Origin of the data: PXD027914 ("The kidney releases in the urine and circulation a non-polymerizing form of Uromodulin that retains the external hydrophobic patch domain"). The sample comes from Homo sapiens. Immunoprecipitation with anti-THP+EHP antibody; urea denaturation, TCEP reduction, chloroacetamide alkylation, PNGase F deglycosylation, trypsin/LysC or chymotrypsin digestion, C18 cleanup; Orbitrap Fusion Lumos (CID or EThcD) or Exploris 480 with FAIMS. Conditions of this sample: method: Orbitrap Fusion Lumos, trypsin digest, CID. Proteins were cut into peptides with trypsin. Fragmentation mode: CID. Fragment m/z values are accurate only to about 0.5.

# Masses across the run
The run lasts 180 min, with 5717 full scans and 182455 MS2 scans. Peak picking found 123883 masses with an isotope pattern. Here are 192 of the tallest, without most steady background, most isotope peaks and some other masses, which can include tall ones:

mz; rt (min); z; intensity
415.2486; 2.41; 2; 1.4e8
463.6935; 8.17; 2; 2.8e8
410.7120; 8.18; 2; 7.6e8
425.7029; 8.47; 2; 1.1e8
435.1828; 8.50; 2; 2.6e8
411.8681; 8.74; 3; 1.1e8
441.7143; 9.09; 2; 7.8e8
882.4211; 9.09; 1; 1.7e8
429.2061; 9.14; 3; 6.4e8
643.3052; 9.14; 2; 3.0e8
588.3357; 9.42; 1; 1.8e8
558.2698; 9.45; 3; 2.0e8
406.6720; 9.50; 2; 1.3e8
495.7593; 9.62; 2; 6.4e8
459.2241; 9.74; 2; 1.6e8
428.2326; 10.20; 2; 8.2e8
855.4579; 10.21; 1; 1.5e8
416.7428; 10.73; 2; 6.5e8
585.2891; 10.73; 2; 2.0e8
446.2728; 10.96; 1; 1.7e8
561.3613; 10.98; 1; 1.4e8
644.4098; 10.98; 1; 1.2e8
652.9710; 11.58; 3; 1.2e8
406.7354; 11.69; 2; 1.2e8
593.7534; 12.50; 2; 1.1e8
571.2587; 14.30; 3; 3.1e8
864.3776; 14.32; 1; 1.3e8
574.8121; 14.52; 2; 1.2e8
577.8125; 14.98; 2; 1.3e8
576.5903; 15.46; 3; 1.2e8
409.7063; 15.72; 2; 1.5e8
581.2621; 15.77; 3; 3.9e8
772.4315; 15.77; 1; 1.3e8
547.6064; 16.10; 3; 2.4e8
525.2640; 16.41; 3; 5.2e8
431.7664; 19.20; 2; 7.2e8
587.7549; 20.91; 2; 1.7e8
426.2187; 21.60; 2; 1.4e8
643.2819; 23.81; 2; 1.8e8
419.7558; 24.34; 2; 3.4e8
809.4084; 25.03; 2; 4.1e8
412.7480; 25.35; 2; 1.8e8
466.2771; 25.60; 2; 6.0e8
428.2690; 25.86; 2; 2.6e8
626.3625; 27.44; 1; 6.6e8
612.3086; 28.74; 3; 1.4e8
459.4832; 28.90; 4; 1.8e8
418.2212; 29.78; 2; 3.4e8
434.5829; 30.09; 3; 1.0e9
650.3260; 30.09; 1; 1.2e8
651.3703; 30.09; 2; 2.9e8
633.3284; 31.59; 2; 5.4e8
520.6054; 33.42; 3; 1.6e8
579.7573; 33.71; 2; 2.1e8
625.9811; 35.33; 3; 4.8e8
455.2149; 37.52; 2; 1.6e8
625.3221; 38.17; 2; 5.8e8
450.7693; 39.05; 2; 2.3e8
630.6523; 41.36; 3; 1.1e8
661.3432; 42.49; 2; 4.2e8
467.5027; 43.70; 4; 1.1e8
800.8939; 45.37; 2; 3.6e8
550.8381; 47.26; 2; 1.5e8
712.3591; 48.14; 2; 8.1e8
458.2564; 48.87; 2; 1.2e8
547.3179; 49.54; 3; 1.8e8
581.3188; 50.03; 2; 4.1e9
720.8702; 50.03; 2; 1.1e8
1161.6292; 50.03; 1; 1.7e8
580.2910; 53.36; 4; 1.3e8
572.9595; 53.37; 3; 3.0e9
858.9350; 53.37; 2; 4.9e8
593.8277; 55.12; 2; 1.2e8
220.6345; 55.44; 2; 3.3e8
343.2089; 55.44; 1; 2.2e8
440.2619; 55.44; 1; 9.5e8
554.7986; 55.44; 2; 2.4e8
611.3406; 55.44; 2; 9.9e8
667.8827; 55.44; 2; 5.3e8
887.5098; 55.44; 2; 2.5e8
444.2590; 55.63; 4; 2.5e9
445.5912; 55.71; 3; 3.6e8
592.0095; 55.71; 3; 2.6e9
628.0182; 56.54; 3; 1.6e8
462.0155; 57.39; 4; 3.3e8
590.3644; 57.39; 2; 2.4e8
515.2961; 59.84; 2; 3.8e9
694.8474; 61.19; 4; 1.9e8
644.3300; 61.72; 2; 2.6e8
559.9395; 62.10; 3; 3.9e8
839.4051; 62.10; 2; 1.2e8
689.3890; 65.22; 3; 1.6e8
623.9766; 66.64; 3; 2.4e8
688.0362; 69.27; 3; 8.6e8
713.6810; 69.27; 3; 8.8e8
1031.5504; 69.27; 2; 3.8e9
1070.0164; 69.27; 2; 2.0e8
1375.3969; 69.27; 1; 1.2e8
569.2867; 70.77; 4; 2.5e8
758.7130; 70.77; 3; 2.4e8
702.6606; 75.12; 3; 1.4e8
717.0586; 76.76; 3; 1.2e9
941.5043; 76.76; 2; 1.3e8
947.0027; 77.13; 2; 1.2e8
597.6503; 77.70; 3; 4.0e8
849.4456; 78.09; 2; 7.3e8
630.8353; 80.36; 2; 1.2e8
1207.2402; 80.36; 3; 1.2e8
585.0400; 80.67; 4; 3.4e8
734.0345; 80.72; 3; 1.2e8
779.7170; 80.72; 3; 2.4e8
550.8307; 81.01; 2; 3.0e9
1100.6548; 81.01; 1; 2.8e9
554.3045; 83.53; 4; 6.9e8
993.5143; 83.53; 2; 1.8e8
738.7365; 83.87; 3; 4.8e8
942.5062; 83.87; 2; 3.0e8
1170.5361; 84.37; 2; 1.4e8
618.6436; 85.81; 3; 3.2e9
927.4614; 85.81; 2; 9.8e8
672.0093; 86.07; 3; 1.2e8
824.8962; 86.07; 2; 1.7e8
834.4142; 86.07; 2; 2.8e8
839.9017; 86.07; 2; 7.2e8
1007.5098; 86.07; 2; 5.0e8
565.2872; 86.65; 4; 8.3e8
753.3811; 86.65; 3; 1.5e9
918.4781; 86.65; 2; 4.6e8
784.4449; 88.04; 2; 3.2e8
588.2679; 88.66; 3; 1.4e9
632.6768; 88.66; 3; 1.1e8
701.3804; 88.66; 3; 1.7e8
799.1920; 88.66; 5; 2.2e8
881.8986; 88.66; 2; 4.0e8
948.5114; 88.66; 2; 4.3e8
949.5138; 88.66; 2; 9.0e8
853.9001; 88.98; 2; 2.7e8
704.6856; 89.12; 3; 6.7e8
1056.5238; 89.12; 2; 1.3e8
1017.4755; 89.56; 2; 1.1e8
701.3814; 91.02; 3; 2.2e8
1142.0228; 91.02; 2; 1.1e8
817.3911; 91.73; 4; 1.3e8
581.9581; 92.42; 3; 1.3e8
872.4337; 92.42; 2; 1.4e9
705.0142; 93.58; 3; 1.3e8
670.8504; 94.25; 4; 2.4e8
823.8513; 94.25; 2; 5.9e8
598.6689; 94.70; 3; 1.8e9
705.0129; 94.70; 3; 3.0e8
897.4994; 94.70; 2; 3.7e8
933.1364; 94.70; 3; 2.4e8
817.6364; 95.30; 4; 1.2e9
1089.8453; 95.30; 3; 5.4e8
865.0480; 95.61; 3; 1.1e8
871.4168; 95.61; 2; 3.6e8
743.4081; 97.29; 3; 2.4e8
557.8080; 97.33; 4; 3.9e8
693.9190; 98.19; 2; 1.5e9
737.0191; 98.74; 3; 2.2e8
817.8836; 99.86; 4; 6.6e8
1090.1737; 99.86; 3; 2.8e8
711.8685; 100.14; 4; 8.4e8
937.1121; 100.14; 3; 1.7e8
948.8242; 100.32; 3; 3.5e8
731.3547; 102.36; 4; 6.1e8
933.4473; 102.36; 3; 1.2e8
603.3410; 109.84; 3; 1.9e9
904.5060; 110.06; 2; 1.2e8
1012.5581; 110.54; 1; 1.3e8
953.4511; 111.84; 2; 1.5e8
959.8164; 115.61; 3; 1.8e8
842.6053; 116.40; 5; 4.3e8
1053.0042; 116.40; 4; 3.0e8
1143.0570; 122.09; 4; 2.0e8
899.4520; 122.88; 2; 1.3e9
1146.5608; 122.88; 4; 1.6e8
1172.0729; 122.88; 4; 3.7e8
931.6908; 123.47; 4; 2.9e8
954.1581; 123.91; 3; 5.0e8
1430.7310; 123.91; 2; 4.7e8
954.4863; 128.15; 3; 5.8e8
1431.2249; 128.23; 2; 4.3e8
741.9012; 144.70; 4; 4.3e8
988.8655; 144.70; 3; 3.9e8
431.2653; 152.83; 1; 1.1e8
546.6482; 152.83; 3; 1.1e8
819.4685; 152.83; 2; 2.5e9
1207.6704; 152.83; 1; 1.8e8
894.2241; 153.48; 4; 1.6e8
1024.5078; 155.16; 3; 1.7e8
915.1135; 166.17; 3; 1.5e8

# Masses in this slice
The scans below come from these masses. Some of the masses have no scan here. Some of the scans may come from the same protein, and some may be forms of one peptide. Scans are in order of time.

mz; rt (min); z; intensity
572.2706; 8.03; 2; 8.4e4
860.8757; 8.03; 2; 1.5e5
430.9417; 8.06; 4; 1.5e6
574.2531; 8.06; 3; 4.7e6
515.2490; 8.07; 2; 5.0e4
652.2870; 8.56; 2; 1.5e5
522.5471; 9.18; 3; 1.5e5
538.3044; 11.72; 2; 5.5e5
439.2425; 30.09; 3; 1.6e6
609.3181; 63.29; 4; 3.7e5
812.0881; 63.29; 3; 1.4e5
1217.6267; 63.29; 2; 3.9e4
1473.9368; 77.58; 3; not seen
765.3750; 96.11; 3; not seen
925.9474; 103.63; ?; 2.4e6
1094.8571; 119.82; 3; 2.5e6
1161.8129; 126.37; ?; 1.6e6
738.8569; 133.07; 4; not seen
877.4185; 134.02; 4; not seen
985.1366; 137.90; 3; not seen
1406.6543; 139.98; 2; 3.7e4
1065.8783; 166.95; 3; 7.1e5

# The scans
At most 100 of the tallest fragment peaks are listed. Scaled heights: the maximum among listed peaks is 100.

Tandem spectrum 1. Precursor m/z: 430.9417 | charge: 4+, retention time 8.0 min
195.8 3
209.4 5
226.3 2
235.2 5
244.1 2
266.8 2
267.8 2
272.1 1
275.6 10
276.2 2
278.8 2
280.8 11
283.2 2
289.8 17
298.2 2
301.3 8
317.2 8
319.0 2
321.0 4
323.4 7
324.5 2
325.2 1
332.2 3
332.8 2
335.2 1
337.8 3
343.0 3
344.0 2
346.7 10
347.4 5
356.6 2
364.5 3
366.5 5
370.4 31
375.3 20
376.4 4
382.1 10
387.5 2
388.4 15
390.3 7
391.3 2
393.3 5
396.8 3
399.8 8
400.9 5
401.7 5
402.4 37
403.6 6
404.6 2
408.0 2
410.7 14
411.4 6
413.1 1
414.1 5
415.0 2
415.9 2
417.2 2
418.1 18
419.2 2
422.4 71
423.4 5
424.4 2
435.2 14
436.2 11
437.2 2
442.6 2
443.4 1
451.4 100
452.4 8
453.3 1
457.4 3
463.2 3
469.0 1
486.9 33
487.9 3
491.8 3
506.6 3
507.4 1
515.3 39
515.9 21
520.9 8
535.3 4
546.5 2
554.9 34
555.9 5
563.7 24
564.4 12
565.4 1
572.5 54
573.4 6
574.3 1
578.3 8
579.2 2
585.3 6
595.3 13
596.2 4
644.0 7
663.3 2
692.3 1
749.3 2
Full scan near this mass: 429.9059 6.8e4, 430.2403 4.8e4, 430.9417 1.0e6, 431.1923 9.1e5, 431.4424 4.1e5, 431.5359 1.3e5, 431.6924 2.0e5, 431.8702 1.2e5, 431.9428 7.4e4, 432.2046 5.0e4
Top candidate: RC[Carbamidomethyl]TC[Carbamidomethyl]NGATHQVTC[Carbamidomethyl]R (confidence 99%)
From: IgGFc-binding protein (FCGBP, Q9Y6R7)
Fragment matches: b4²⁺ = 289.8, b5²⁺ = 346.7, b6²⁺ = 375.3, y10³⁺ = 382.1, b7²⁺ = 410.7, b3 = 418.1, y11³⁺ = 435.2, y7²⁺ = 451.4, y8²⁺ = 486.9, y9²⁺ = 515.3, b9-H2O²⁺ = 520.9, y4 = 535.3, y10²⁺ = 572.5, b4 = 578.3, b4 isotope = 579.2

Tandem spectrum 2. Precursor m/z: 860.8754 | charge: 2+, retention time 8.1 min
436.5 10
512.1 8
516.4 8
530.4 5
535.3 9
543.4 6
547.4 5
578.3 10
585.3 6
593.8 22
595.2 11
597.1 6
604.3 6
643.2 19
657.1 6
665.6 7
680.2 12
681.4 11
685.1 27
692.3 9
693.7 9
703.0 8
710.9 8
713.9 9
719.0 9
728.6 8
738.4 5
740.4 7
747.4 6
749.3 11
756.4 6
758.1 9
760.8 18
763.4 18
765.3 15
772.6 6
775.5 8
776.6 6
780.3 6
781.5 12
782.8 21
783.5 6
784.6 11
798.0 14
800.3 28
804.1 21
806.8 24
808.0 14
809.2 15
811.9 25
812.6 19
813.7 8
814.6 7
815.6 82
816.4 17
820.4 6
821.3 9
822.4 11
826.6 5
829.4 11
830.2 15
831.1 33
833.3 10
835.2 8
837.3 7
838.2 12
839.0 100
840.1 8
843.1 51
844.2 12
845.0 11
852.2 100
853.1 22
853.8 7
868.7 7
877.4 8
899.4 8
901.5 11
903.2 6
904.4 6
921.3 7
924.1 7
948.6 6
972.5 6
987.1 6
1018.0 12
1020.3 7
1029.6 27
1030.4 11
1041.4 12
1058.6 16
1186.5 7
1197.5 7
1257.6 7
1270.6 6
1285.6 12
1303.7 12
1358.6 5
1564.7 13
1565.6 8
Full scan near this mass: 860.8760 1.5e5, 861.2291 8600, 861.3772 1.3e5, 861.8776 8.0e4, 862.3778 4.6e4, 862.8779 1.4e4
Top candidate: RC[Carbamidomethyl]TC[Carbamidomethyl]NGATHQVTC[Carbamidomethyl]R (confidence 99%)
From: IgGFc-binding protein (FCGBP, Q9Y6R7)
Fragment matches: y3 = 436.5, y4 = 535.3, b4 = 578.3, b5 = 692.3, y12²⁺ = 703.0, b6 = 749.3, y6 = 800.3, b7 = 820.4, precursor-H2O²⁺ = 852.2, y7 = 901.5, b8-NH3 = 904.4, b8 = 921.3, y8 = 972.5, y9 = 1029.6, b9-NH3 = 1041.4, b9 = 1058.6, b10 = 1186.5, a11 = 1257.6, b11 = 1285.6, y11 = 1303.7, a12 = 1358.6, y13 = 1564.7, y13 isotope = 1565.6

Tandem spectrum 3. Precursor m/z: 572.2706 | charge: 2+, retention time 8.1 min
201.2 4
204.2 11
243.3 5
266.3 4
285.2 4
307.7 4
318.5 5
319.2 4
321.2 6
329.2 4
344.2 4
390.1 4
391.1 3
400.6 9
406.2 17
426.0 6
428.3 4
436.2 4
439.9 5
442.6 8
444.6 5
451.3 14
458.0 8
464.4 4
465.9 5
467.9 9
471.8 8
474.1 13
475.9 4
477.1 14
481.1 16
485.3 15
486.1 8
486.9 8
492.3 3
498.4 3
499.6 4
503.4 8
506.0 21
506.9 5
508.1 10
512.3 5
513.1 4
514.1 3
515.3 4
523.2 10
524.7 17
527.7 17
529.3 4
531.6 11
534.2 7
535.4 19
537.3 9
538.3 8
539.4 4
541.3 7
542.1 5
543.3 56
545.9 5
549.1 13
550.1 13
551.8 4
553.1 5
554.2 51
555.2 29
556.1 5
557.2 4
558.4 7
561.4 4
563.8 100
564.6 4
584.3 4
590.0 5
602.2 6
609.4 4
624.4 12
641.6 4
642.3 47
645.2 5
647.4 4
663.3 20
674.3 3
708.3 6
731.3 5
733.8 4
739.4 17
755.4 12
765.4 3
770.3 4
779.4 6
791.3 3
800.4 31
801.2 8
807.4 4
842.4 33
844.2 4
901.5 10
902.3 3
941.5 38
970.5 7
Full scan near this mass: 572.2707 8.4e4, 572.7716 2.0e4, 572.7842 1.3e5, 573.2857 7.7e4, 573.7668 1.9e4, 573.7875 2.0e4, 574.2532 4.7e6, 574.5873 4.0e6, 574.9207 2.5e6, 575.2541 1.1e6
Against scan 2, the neutral mass is about 577.21 Da lighter. The two peak together, so the shorter may have broken off the longer in the ion source. Shared peaks include that scan's y3, y4, y6 and y7. Shifted by that mass: that scan's b8 to 344.2 (b4 here), b9 to 481.1 (b5 here), b10 to 609.4 (b6 here), b11 to 708.3 (b7 here).
Top candidate: NGATHQVTC[Carbamidomethyl]R (confidence 99%)
From: IgGFc-binding protein (FCGBP, Q9Y6R7)
Fragment matches: b4 = 344.2, y6²⁺ = 400.6, y3 = 436.2, y7²⁺ = 451.3, b5 = 481.1, y4 = 535.4, precursor-H2O²⁺ = 563.8, b6 = 609.4, y5 = 663.3, b7 = 708.3, b8-H2O = 791.3, y6 = 800.4, y6 isotope = 801.2, y7 = 901.5, y7 isotope = 902.3

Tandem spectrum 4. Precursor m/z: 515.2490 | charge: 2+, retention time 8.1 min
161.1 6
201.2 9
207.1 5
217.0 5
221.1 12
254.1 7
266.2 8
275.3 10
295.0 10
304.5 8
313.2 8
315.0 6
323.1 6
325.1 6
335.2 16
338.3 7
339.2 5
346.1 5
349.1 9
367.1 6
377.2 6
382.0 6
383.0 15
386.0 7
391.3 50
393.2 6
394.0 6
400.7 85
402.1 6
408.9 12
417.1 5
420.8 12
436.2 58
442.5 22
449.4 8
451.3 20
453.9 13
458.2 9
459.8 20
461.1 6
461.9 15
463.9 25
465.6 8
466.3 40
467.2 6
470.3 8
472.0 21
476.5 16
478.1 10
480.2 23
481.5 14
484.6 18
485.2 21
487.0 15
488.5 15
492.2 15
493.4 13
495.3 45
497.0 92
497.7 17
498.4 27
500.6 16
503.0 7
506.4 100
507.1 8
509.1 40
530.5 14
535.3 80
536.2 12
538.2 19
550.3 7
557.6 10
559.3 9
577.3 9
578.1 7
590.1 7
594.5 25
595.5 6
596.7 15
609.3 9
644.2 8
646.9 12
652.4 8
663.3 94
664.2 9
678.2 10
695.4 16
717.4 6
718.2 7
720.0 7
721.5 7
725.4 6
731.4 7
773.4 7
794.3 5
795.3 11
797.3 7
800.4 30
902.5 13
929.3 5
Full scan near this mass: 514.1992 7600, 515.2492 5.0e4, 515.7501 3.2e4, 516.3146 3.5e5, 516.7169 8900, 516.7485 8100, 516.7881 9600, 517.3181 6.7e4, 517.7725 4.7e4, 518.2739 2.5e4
Relative to scan 3, this peptide measures about 114.04 Da lighter. The peaks in common include that scan's y3, y4, y5, y6, y6²⁺ and y7²⁺. Moved by the same mass: scan 3's b6 to 495.3 (b5 here), b7 to 594.5 (b6 here).
Top candidate: GATHQVTC[Carbamidomethyl]R (confidence 99%)
From: IgGFc-binding protein (FCGBP, Q9Y6R7)
Fragment matches: y2 = 335.2, y6²⁺ = 400.7, y3 = 436.2, y7²⁺ = 451.3, y8²⁺ = 487.0, b5 = 495.3, precursor-H2O²⁺ = 506.4, y4 = 535.3, y4 isotope = 536.2, b6-NH3 = 577.3, b6 = 594.5, b6 isotope = 595.5, y5 = 663.3, y5 isotope = 664.2, b7 = 695.4, y6 = 800.4

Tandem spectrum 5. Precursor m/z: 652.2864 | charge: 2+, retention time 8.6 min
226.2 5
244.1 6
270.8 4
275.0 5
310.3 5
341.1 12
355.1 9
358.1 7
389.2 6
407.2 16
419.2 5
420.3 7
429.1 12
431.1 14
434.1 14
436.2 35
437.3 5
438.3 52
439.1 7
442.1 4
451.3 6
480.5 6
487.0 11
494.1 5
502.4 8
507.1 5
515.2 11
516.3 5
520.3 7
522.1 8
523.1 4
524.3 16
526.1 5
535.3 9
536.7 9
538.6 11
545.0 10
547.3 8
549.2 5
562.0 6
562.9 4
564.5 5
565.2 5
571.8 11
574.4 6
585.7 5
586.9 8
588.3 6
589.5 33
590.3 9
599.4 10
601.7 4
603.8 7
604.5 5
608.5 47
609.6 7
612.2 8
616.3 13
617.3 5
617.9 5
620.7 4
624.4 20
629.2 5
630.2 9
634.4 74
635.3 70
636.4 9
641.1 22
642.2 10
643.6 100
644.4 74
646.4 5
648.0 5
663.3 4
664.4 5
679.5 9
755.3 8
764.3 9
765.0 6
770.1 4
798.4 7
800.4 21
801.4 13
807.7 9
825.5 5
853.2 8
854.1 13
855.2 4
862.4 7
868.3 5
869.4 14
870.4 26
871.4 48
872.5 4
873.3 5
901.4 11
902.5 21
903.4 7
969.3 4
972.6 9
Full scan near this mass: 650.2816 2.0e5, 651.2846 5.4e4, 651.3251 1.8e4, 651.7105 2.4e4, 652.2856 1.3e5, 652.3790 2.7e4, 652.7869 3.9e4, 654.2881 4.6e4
Against scan 3, this peptide measures about 160.03 Da heavier. The peaks in common include scan 3's y3, y4, y5, y6 and y7. Moved by the same mass: that scan's b5 to 641.1 (b6 here), b7 to 868.3 (b8 here).
Top candidate: C[Carbamidomethyl]NGATHQVTC[Carbamidomethyl]R (confidence 99%)
From: IgGFc-binding protein (FCGBP, Q9Y6R7)
Fragment matches: b2 = 275.0, y3 = 436.2, y3 isotope = 437.3, y8²⁺ or b5-NH3 = 487.0, y9²⁺ = 515.2, y4 = 535.3, b6 = 641.1, b6 isotope = 642.2, precursor-H2O²⁺ = 643.6, y5 = 663.3, y6 = 800.4, y6 isotope = 801.4, b8 = 868.3, y7 = 901.4, b9 = 969.3, y8 = 972.6

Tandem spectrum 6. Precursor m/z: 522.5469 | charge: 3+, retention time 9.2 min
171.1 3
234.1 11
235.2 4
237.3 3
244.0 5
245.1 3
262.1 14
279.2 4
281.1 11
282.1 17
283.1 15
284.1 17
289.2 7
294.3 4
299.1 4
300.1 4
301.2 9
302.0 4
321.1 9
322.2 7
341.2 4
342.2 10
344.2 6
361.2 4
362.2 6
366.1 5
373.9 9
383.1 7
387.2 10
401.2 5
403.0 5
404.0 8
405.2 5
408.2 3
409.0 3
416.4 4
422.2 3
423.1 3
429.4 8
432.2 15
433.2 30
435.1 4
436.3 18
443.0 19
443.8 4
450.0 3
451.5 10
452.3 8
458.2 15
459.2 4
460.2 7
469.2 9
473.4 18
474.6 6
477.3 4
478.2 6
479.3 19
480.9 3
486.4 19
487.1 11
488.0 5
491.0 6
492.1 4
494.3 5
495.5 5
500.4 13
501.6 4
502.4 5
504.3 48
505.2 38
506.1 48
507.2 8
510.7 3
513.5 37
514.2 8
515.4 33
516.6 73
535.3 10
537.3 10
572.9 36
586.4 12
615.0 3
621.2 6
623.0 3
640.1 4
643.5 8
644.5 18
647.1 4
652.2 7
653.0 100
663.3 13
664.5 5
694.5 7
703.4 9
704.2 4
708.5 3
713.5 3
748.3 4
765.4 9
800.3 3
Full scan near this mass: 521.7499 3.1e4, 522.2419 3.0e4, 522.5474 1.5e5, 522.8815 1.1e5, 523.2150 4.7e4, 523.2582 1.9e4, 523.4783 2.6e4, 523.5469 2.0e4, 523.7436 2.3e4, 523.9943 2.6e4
Compared with scan 2, the neutral mass is about 155.12 Da lighter. Shared peaks include that scan's y3, y4, y6 and y12²⁺. Shifted by that mass: that scan's b5 to 537.3 (b4 here).
Top candidate: C[Carbamidomethyl]TC[Carbamidomethyl]N[Deamidated]GATHQVTC[Carbamidomethyl]R (confidence 95%)
From: IgGFc-binding protein (FCGBP, Q9Y6R7)
Fragment matches: a2 = 234.1, b2 = 262.1, b3-H2O = 404.0, b3 = 422.2, y3 = 436.3, y7²⁺ = 451.5, y8²⁺ = 487.1, y9²⁺ = 515.4, y4 = 535.3, b4 = 537.3, y10²⁺ = 572.9, y11²⁺ = 653.0, y5 = 663.3, y5 isotope = 664.5, y12²⁺ = 703.4, y6 = 800.3

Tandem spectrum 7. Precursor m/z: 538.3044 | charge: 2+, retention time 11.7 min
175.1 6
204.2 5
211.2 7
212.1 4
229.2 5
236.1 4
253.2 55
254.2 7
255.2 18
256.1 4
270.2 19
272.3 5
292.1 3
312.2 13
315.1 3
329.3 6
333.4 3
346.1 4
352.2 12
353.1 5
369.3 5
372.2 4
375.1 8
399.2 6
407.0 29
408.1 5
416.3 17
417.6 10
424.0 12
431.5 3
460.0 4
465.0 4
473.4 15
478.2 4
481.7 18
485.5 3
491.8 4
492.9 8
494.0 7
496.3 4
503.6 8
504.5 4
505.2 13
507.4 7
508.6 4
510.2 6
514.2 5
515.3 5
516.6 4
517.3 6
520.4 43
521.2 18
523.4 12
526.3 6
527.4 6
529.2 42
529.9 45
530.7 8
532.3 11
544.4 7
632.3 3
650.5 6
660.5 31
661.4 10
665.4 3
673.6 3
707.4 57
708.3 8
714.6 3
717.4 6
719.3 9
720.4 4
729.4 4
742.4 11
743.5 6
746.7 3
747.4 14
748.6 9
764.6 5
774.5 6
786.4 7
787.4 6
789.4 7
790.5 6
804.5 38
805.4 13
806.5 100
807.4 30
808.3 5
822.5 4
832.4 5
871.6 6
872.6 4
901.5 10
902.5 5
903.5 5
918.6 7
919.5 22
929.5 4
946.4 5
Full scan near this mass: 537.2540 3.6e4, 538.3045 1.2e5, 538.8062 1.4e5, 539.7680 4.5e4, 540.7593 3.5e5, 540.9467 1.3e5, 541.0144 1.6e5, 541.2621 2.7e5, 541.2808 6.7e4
Top candidate: LRVYQSGPR (confidence 99%)
From: IgGFc-binding protein (FCGBP, Q9Y6R7)
Fragment matches: y1 = 175.1, b2-NH3 = 253.2, y2-NH3 = 255.2, b2 = 270.2, y2 = 272.3, y3-NH3 = 312.2, y3 = 329.3, b3-NH3 = 352.2, b3 = 369.3, y4 = 416.3, y8²⁺ = 481.7, y5-H2O = 526.3, precursor-H2O²⁺ = 529.2, b4 = 532.3, y5 = 544.4, b5 = 660.5, b5 isotope = 661.4, y6 = 707.4, y6 isotope = 708.3, b6-H2O = 729.4, b6 = 747.4, b7 = 804.5, b7 isotope = 805.4, y7 = 806.5, y7 isotope = 807.4, b8 = 901.5, b8 isotope = 902.5

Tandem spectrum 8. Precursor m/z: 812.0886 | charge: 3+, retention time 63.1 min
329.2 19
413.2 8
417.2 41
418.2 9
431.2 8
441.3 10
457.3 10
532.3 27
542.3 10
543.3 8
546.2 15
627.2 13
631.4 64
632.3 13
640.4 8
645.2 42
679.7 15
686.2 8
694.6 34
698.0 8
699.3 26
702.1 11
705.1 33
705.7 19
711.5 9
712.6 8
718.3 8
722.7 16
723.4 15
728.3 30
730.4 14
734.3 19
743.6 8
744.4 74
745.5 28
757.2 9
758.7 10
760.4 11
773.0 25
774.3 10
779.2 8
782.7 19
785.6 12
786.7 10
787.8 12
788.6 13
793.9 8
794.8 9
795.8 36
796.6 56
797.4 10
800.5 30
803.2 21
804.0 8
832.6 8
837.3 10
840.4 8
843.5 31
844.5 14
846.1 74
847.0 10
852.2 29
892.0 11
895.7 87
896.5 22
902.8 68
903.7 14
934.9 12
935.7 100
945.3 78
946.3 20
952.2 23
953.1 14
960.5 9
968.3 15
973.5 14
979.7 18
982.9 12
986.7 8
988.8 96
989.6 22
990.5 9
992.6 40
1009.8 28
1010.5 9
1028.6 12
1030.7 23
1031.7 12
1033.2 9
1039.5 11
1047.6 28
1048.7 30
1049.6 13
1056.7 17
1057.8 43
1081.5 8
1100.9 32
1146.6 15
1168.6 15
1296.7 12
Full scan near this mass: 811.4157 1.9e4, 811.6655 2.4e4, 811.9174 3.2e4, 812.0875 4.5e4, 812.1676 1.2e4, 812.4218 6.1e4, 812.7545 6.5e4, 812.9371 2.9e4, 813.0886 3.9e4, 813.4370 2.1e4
Top candidate: AYSHSVSLTRGEVGFVLVDNQR (confidence 99%)
From: IgGFc-binding protein (FCGBP, Q9Y6R7)
Fragment matches: y7-H2O²⁺ = 413.2, y3 = 417.2, y3 isotope = 418.2, a4 = 431.2, y4 = 532.3, b5 = 546.2, y5 = 631.4, y5 isotope = 632.3, b12²⁺ or b6 = 645.2, b13²⁺ = 694.6, y19³⁺ = 705.1, y6 = 744.4, y6 isotope = 745.5, y14²⁺ = 795.8, b15²⁺ = 796.6, y7 = 843.5, y7 isotope = 844.5, b16²⁺ = 846.1, y15²⁺ = 852.2, y16²⁺ = 895.7, b17²⁺ = 902.8, y17²⁺ = 945.3, b18²⁺ = 952.2, y18²⁺ = 988.8, b19²⁺ = 1009.8, y9 = 1047.6, y20²⁺ = 1100.9, y10 = 1146.6

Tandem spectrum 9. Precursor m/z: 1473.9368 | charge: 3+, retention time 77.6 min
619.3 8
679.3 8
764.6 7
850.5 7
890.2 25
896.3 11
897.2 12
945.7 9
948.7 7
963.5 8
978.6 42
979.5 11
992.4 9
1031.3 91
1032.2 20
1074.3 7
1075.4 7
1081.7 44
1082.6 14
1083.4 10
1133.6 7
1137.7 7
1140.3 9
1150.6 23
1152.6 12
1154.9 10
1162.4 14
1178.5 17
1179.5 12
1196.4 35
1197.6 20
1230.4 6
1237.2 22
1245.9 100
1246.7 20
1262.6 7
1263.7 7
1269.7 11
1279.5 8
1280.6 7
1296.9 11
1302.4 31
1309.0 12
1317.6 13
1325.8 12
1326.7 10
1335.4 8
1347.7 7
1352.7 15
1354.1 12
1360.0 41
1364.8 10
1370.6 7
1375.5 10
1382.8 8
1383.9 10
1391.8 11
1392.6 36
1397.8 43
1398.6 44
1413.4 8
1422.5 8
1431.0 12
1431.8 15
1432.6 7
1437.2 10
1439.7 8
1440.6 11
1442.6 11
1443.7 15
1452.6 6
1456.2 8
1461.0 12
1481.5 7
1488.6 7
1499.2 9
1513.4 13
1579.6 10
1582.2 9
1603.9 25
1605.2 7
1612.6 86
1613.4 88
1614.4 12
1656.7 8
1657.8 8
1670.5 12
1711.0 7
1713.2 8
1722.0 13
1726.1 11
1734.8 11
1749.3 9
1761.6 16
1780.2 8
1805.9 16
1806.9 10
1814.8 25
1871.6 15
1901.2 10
Top candidate: LDDGDYLC[Carbamidomethyl]EDGC[Carbamidomethyl]QNNC[Carbamidomethyl]PAC[Carbamidomethyl]TPGQAQ[Deamidated]HYEGDRLC[Carbamidomethyl]GMLTK (confidence 35%) / LDDGDYLC[Carbamidomethyl]EDGC[Carbamidomethyl]QNNC[Carbamidomethyl]PAC[Carbamidomethyl]TPGQ[Deamidated]AQHYEGDRLC[Carbamidomethyl]GMLTK (confidence 30%) / LDDGDYLC[Carbamidomethyl]EDGC[Carbamidomethyl]Q[Deamidated]NNC[Carbamidomethyl]PAC[Carbamidomethyl]TPGQAQHYEGDRLC[Carbamidomethyl]GMLTK (confidence 15%) / LDDGDYLC[Carbamidomethyl]EDGC[Carbamidomethyl]QN[Deamidated]NC[Carbamidomethyl]PAC[Carbamidomethyl]TPGQAQHYEGDRLC[Carbamidomethyl]GMLTK (confidence 5%)
The peaks do not settle the modification site.
From: IgGFc-binding protein (FCGBP, Q9Y6R7)
Fragment matches for the leading candidate: b6 = 679.3, y8 = 978.6, y8 isotope = 979.5, y19²⁺ or b9 = 1081.7, y10-NH3 = 1133.6, y10 = 1150.6, y20²⁺ = 1162.4, b10-H2O = 1178.5, b10-H2O isotope = 1179.5, b10 = 1196.4, y22²⁺ = 1245.9, y11-NH3 = 1262.6, y11-NH3 isotope = 1263.7, y11 = 1279.5, y11 isotope = 1280.6, y33³⁺ = 1302.4, b24-H2O²⁺ = 1347.7, y35³⁺ = 1360.0, y36³⁺ = 1397.8, b12 = 1413.4, y25²⁺ = 1440.6, y12 = 1442.6, y13 = 1579.6, y28²⁺ = 1612.6, y29²⁺ = 1670.5, b30²⁺ = 1722.0, y30²⁺ = 1734.8, y31²⁺ = 1814.8, y32²⁺ = 1871.6

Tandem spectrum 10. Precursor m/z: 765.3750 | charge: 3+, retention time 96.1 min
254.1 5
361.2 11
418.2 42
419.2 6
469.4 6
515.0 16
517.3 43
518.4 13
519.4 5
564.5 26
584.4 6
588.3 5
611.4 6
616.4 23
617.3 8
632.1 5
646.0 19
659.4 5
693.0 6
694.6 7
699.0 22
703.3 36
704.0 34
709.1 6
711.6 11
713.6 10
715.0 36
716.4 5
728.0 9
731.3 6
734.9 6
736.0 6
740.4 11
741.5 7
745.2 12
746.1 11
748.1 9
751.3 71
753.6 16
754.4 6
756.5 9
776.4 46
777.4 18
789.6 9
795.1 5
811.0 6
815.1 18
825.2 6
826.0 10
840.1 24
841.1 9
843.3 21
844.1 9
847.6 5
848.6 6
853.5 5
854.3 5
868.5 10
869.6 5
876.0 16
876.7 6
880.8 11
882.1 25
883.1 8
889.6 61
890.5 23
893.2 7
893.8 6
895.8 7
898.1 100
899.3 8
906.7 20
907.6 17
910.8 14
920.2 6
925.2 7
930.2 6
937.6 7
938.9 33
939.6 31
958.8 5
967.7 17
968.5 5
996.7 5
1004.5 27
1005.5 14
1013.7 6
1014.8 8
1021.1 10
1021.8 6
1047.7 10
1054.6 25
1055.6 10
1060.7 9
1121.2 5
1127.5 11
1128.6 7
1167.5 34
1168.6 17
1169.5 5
Top candidate: PRPFLEQC[Carbamidomethyl]VYDLC[Carbamidomethyl]VVGGER (confidence 99%)
From: IgGFc-binding protein (FCGBP, Q9Y6R7)
Fragment matches: b2 = 254.1, y3 = 361.2, y4 = 418.2, y4 isotope = 419.2, b8²⁺ = 515.0, y5 = 517.3, y5 isotope = 518.4, b9²⁺ = 564.5, y10²⁺ = 584.4, b5 = 611.4, y6 = 616.4, y6 isotope = 617.3, b10²⁺ = 646.0, b11²⁺ = 703.3, b6 = 740.4, b6 isotope = 741.5, y7 = 776.4, y7 isotope = 777.4, b13²⁺ = 840.1, b7 = 868.5, b7 isotope = 869.6, b14²⁺ or y8 = 889.6, b15²⁺ = 938.9, b16²⁺ = 967.7, y9 = 1004.5, y9 isotope = 1005.5, y17²⁺ = 1021.1, b18²⁺ = 1060.7, b9 = 1127.5, b9 isotope = 1128.6, y10 = 1167.5, y10 isotope = 1168.6

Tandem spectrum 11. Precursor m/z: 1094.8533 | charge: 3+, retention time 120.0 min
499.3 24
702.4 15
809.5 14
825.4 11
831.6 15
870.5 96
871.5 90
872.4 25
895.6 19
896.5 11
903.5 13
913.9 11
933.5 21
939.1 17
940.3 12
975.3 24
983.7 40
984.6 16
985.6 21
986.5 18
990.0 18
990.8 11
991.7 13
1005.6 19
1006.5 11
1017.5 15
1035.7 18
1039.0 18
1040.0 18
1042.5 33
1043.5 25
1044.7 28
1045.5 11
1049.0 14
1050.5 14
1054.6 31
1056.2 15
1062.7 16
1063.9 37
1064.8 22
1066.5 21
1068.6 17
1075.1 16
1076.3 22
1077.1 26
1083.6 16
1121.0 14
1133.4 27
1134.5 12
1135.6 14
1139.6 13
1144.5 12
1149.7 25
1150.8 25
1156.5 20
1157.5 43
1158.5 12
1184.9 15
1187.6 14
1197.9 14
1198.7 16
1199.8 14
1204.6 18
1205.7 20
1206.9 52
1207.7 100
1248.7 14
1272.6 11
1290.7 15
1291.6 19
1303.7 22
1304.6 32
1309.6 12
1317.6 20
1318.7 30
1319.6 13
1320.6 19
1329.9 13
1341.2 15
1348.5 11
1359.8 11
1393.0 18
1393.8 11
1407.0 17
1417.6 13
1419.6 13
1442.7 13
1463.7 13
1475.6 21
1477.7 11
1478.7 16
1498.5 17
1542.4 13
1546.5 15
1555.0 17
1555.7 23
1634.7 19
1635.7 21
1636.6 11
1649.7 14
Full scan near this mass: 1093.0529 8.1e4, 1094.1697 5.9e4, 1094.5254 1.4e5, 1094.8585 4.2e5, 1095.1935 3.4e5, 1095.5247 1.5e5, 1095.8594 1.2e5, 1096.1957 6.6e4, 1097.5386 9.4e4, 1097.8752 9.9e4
Top candidate: VTAKVPSSYAEALC[Carbamidomethyl]GLC[Carbamidomethyl]GNFN[Deamidated]GDPADDLALR (confidence 80%) / VTAKVPSSYAEALC[Carbamidomethyl]GLC[Carbamidomethyl]GN[Deamidated]FNGDPADDLALR (confidence 10%)
The peaks do not settle the modification site.
From: IgGFc-binding protein (FCGBP, Q9Y6R7)
Fragment matches for the leading candidate: b5 = 499.3, y6 = 702.4, y8 = 870.5, y17²⁺ = 903.5, b9 = 933.5, y18²⁺ = 983.7, y9 = 985.6, b19²⁺ = 990.0, y10 = 1042.5, y10 isotope = 1043.5, b20-H2O²⁺ = 1054.6, b20²⁺ = 1063.9, b21²⁺ = 1121.0, b22²⁺ = 1149.7, y11 = 1157.5, y11 isotope = 1158.5, b12-NH3 = 1187.6, b12 = 1204.6, b23²⁺ = 1206.9, y12 = 1304.6, b13 = 1317.6, b26²⁺ = 1348.5, y14 = 1475.6, b14 = 1477.7, y15 = 1635.7, y15 isotope = 1636.6

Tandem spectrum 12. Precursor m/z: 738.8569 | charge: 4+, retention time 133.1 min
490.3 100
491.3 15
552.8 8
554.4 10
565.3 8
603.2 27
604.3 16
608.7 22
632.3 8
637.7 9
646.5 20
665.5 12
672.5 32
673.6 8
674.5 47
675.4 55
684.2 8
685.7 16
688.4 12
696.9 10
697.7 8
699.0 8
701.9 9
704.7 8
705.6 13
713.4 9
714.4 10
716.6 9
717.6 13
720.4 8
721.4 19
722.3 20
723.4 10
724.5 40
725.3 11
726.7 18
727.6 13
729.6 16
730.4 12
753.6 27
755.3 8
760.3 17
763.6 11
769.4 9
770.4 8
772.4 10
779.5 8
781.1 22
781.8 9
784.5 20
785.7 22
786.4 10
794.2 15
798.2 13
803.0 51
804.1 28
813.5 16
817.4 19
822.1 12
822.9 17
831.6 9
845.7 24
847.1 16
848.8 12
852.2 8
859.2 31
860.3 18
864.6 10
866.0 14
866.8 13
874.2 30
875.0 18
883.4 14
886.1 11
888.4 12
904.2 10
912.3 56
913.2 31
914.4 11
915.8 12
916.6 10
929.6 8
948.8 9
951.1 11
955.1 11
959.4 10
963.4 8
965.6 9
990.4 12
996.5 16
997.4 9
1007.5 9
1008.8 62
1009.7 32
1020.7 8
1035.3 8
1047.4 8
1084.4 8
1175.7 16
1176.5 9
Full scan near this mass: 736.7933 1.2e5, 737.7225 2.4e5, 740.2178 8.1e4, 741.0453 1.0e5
Top candidate: RFDFMGTC[Carbamidomethyl]TYLLVGSC[Carbamidomethyl]GQNAALPAFR (confidence 90%)
From: IgGFc-binding protein (FCGBP, Q9Y6R7)
Fragment matches: y4 = 490.3, y4 isotope = 491.3, y5 = 603.2, y6 = 674.5, y14²⁺ = 724.5, y15²⁺ = 781.1, b13²⁺ = 803.0, b14²⁺ = 831.6, y8 = 859.2, y8 isotope = 860.3, b16²⁺ = 955.1, b18²⁺ = 1047.4, b21²⁺ = 1175.7

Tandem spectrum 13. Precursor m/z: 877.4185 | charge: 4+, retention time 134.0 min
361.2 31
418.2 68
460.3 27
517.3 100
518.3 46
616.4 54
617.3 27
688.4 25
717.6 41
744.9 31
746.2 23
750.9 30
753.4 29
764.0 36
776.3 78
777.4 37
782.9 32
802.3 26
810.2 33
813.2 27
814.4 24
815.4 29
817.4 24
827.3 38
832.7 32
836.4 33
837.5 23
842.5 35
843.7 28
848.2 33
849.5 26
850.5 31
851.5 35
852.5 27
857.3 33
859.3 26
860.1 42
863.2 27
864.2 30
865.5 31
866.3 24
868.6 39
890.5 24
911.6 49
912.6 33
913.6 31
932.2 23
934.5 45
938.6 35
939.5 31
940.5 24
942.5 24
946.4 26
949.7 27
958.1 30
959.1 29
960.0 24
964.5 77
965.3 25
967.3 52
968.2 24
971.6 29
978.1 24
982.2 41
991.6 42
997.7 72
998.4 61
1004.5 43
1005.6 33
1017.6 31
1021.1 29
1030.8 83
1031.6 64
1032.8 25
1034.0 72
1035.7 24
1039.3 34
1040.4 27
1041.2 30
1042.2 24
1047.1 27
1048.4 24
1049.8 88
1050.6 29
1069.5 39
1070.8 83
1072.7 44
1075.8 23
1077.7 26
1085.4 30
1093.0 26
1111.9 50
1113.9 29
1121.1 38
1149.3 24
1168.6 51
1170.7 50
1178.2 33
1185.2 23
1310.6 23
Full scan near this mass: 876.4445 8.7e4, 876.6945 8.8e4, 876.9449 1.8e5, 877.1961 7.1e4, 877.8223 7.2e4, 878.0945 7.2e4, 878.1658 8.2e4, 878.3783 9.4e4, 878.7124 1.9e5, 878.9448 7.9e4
Against scan 10, this peptide measures about 1212.54 Da heavier. Shared peaks include that scan's y3, y4, y5, y6, y7, y9 and y17²⁺. Moved by the same mass, divided by the ion's charge: scan 10's b8²⁺ to 1121.1 (b19²⁺ here), b9²⁺ to 1170.7 (b20²⁺ here).
Top candidate: GPFAVC[Carbamidomethyl]HDTLDPRPFLEQC[Carbamidomethyl]VYDLC[Carbamidomethyl]VVGGER (confidence 99%)
From: IgGFc-binding protein (FCGBP, Q9Y6R7)
Fragment matches: y3 = 361.2, y4 = 418.2, y5 = 517.3, y5 isotope = 518.3, y6 = 616.4, y6 isotope = 617.3, y7 = 776.3, y7 isotope = 777.4, y9 = 1004.5, y9 isotope = 1005.6, y17²⁺ = 1021.1, b18²⁺ = 1041.2, y27³⁺ = 1069.5, b19²⁺ = 1121.1, b20²⁺ = 1170.7, b12 = 1310.6

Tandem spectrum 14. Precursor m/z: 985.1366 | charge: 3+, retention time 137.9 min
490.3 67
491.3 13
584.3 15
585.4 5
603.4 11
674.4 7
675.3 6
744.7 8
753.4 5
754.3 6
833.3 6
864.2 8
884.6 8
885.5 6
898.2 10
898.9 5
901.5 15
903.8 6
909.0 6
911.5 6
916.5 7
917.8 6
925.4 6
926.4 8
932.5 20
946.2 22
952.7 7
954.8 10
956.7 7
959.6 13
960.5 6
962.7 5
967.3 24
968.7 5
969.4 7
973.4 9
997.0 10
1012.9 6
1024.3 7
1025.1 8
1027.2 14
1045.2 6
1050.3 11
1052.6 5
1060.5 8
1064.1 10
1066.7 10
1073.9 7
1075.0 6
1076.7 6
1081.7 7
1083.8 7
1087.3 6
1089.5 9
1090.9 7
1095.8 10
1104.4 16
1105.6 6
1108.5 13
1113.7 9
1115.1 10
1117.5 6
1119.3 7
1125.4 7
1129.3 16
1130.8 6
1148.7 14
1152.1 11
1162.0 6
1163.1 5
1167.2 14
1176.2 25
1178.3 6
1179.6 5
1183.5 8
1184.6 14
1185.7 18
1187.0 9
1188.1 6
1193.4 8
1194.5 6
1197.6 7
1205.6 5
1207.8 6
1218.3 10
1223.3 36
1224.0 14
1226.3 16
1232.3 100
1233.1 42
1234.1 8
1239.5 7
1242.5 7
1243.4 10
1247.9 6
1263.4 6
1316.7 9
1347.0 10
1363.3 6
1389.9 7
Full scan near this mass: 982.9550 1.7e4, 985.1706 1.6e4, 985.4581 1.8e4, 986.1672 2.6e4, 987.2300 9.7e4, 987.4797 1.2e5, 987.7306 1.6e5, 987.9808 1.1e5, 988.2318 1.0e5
Compared with scan 12, the neutral mass is about 0.99 Da heavier. Shared peaks include scan 12's b16²⁺, b21²⁺, y4, y5 and y6.
Top candidate: RFDFMGTC[Carbamidomethyl]TYLLVGSC[Carbamidomethyl]GQN[Deamidated]AALPAFR (confidence 60%) / RFDFMGTC[Carbamidomethyl]TYLLVGSC[Carbamidomethyl]GQ[Deamidated]NAALPAFR (confidence 25%) / RFDFMGTC[Carbamidomethyl]TYLLVGSC[Carbamidomethyl]GQNAALPAFR picked at isotope +1 (confidence 5%)
From: IgGFc-binding protein (FCGBP, Q9Y6R7)
Fragment matches for the leading candidate: y4 = 490.3, y4 isotope = 491.3, y5 = 603.4, y6 = 674.4, b6 = 754.3, b16²⁺ = 954.8, y19²⁺ = 1050.3, y21²⁺ = 1129.3, b21-H2O²⁺ = 1167.2, b21²⁺ = 1176.2, y22-H2O²⁺ = 1185.7, y11 = 1205.6, b22²⁺ = 1232.3, b24²⁺ or y24-H2O²⁺ = 1316.7

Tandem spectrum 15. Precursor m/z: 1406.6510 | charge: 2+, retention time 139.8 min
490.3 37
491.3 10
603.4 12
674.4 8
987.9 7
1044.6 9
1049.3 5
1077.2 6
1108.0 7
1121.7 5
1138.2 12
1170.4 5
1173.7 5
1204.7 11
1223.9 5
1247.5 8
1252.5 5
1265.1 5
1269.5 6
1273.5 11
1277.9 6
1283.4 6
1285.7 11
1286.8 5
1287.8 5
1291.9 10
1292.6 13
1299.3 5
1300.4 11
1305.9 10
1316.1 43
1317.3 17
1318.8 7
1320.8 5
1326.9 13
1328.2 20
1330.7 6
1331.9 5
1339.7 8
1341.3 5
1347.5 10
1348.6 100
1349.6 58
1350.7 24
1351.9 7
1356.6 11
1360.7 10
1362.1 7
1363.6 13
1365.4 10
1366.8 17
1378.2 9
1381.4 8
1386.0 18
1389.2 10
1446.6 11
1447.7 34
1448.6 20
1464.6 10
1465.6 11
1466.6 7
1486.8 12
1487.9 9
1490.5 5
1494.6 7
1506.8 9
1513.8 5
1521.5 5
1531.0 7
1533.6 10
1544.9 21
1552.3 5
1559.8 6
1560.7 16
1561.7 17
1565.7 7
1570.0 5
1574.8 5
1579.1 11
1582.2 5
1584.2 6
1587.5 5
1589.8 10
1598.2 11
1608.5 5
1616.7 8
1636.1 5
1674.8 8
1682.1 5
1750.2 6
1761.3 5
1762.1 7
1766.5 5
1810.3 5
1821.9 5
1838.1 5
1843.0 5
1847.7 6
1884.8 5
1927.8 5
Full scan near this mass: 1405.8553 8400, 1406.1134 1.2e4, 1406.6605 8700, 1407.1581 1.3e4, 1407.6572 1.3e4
Relative to scan 12, the neutral mass is about 140.11 Da lighter. Shared peaks include scan 12's y4, y5 and y6.
Top candidate: FDFM[Oxidation]GTC[Carbamidomethyl]TYLLVGSC[Carbamidomethyl]GQNAALPAFR (confidence 90%)
From: IgGFc-binding protein (FCGBP, Q9Y6R7)
Fragment matches: y4 = 490.3, y4 isotope = 491.3, y5 = 603.4, y6 = 674.4, y10 = 1044.6, y11 = 1204.7, b10 = 1252.5, y12-H2O = 1273.5, y13-H2O = 1330.7, b11-H2O = 1347.5, y13 = 1348.6, y13 isotope = 1349.6, b11 = 1365.4, b12-H2O = 1446.6, y14 = 1447.7, y14 isotope = 1448.6, b12 = 1464.6, b12 isotope = 1465.6, b13 = 1521.5, y15 = 1560.7, y15 isotope = 1561.7, b14 = 1608.5

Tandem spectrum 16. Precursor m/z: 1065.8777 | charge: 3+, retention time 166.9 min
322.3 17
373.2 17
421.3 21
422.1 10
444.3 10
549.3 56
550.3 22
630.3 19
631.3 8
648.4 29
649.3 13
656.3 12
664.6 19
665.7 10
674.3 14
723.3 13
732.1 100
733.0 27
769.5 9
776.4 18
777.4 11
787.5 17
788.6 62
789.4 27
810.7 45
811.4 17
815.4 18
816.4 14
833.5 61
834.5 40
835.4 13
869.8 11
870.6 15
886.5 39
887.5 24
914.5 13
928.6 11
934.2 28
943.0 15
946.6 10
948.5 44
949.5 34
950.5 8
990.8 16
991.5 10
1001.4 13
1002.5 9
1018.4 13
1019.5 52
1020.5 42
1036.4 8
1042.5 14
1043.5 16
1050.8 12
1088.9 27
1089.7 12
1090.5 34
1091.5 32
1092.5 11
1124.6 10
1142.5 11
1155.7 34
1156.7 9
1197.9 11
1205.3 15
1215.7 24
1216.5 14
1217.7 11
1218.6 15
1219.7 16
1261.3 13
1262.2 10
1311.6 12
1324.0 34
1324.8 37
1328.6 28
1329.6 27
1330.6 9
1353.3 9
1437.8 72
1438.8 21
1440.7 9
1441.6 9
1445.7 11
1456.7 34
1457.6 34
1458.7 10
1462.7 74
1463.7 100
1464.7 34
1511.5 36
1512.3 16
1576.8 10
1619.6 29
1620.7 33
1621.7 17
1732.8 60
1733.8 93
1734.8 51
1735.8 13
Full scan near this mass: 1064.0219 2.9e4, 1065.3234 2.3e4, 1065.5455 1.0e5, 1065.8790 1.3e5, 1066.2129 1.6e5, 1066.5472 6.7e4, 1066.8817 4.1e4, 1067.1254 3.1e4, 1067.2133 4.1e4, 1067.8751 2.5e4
Top candidate: EYPGQVLVDDVLQYLPFQ[Deamidated]AADGQVQVFR (confidence 60%) / EYPGQVLVDDVLQ[Deamidated]YLPFQAADGQVQVFR (confidence 20%) / something else (confidence 20%)
The peaks do not settle the modification site.
From: IgGFc-binding protein (FCGBP, Q9Y6R7)
Fragment matches for the leading candidate: y2 = 322.3, y3 = 421.3, y4 = 549.3, y4 isotope = 550.3, y5-H2O = 630.3, y5 = 648.4, y5 isotope = 649.3, b6-H2O = 656.3, b6 = 674.3, y6 = 776.4, y6 isotope = 777.4, b7 = 787.5, b14²⁺ = 810.7, y7-H2O = 815.4, y7 = 833.5, y7 isotope = 834.5, y15²⁺ = 870.6, b8 = 886.5, b8 isotope = 887.5, y8 = 948.5, y8 isotope = 949.5, b9 = 1001.4, y9 = 1019.5, y9 isotope = 1020.5, y10 = 1090.5, b20²⁺ = 1124.6, y20²⁺ = 1155.7, y21²⁺ = 1205.3, b11 = 1215.7, b11 isotope = 1216.5, y11 = 1219.7, b12-NH3 or y23²⁺ = 1311.6, b24²⁺ = 1324.0, b12 = 1328.6, b12 isotope = 1329.6, b26²⁺ = 1437.8, y13-H2O = 1445.7, b13 = 1456.7, b13 isotope = 1457.6, y13 = 1463.7, y13 isotope = 1464.7, b27²⁺ = 1511.5, y14 = 1576.8, b15 = 1732.8

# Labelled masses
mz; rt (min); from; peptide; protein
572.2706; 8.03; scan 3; NGATHQVTC[Carbamidomethyl]R; FCGBP
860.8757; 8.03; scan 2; RC[Carbamidomethyl]TC[Carbamidomethyl]NGATHQVTC[Carbamidomethyl]R; FCGBP
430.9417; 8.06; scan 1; RC[Carbamidomethyl]TC[Carbamidomethyl]NGATHQVTC[Carbamidomethyl]R; FCGBP
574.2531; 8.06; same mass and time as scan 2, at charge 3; RC[Carbamidomethyl]TC[Carbamidomethyl]NGATHQVTC[Carbamidomethyl]R; FCGBP
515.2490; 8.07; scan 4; GATHQVTC[Carbamidomethyl]R; FCGBP
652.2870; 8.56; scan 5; C[Carbamidomethyl]NGATHQVTC[Carbamidomethyl]R; FCGBP
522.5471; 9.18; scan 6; C[Carbamidomethyl]TC[Carbamidomethyl]N[Deamidated]GATHQVTC[Carbamidomethyl]R; FCGBP
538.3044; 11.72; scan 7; LRVYQSGPR; FCGBP
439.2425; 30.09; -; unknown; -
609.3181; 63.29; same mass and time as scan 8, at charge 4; AYSHSVSLTRGEVGFVLVDNQR; FCGBP
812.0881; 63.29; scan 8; AYSHSVSLTRGEVGFVLVDNQR; FCGBP
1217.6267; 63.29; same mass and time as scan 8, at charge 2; AYSHSVSLTRGEVGFVLVDNQR; FCGBP
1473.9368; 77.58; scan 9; LDDGDYLC[Carbamidomethyl]EDGC[Carbamidomethyl]QNNC[Carbamidomethyl]PAC[Carbamidomethyl]TPGQAQ[Deamidated]HYEGDRLC[Carbamidomethyl]GMLTK (site uncertain); FCGBP
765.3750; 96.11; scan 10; PRPFLEQC[Carbamidomethyl]VYDLC[Carbamidomethyl]VVGGER; FCGBP
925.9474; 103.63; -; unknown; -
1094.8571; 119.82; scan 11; VTAKVPSSYAEALC[Carbamidomethyl]GLC[Carbamidomethyl]GNFN[Deamidated]GDPADDLALR (site uncertain); FCGBP
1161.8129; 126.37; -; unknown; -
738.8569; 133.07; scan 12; RFDFMGTC[Carbamidomethyl]TYLLVGSC[Carbamidomethyl]GQNAALPAFR; FCGBP
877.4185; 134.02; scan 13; GPFAVC[Carbamidomethyl]HDTLDPRPFLEQC[Carbamidomethyl]VYDLC[Carbamidomethyl]VVGGER; FCGBP
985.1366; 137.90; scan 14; RFDFMGTC[Carbamidomethyl]TYLLVGSC[Carbamidomethyl]GQN[Deamidated]AALPAFR (modification uncertain); FCGBP
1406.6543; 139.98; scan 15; FDFM[Oxidation]GTC[Carbamidomethyl]TYLLVGSC[Carbamidomethyl]GQNAALPAFR; FCGBP
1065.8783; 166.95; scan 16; EYPGQVLVDDVLQYLPFQ[Deamidated]AADGQVQVFR (site uncertain); FCGBP

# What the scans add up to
- Scans 1, 2, 3, 4, 5, 6, 7, 8, 9, 10, 11, 12, 13, 14, 15 and 16: 14 peptides of IgGFc-binding protein (FCGBP, Q9Y6R7). These scans cover residues 535-556, 568-576, 642-679, 682-711, 823-836, 879-904, 937-964 and 987-1017 of its 5405 residues.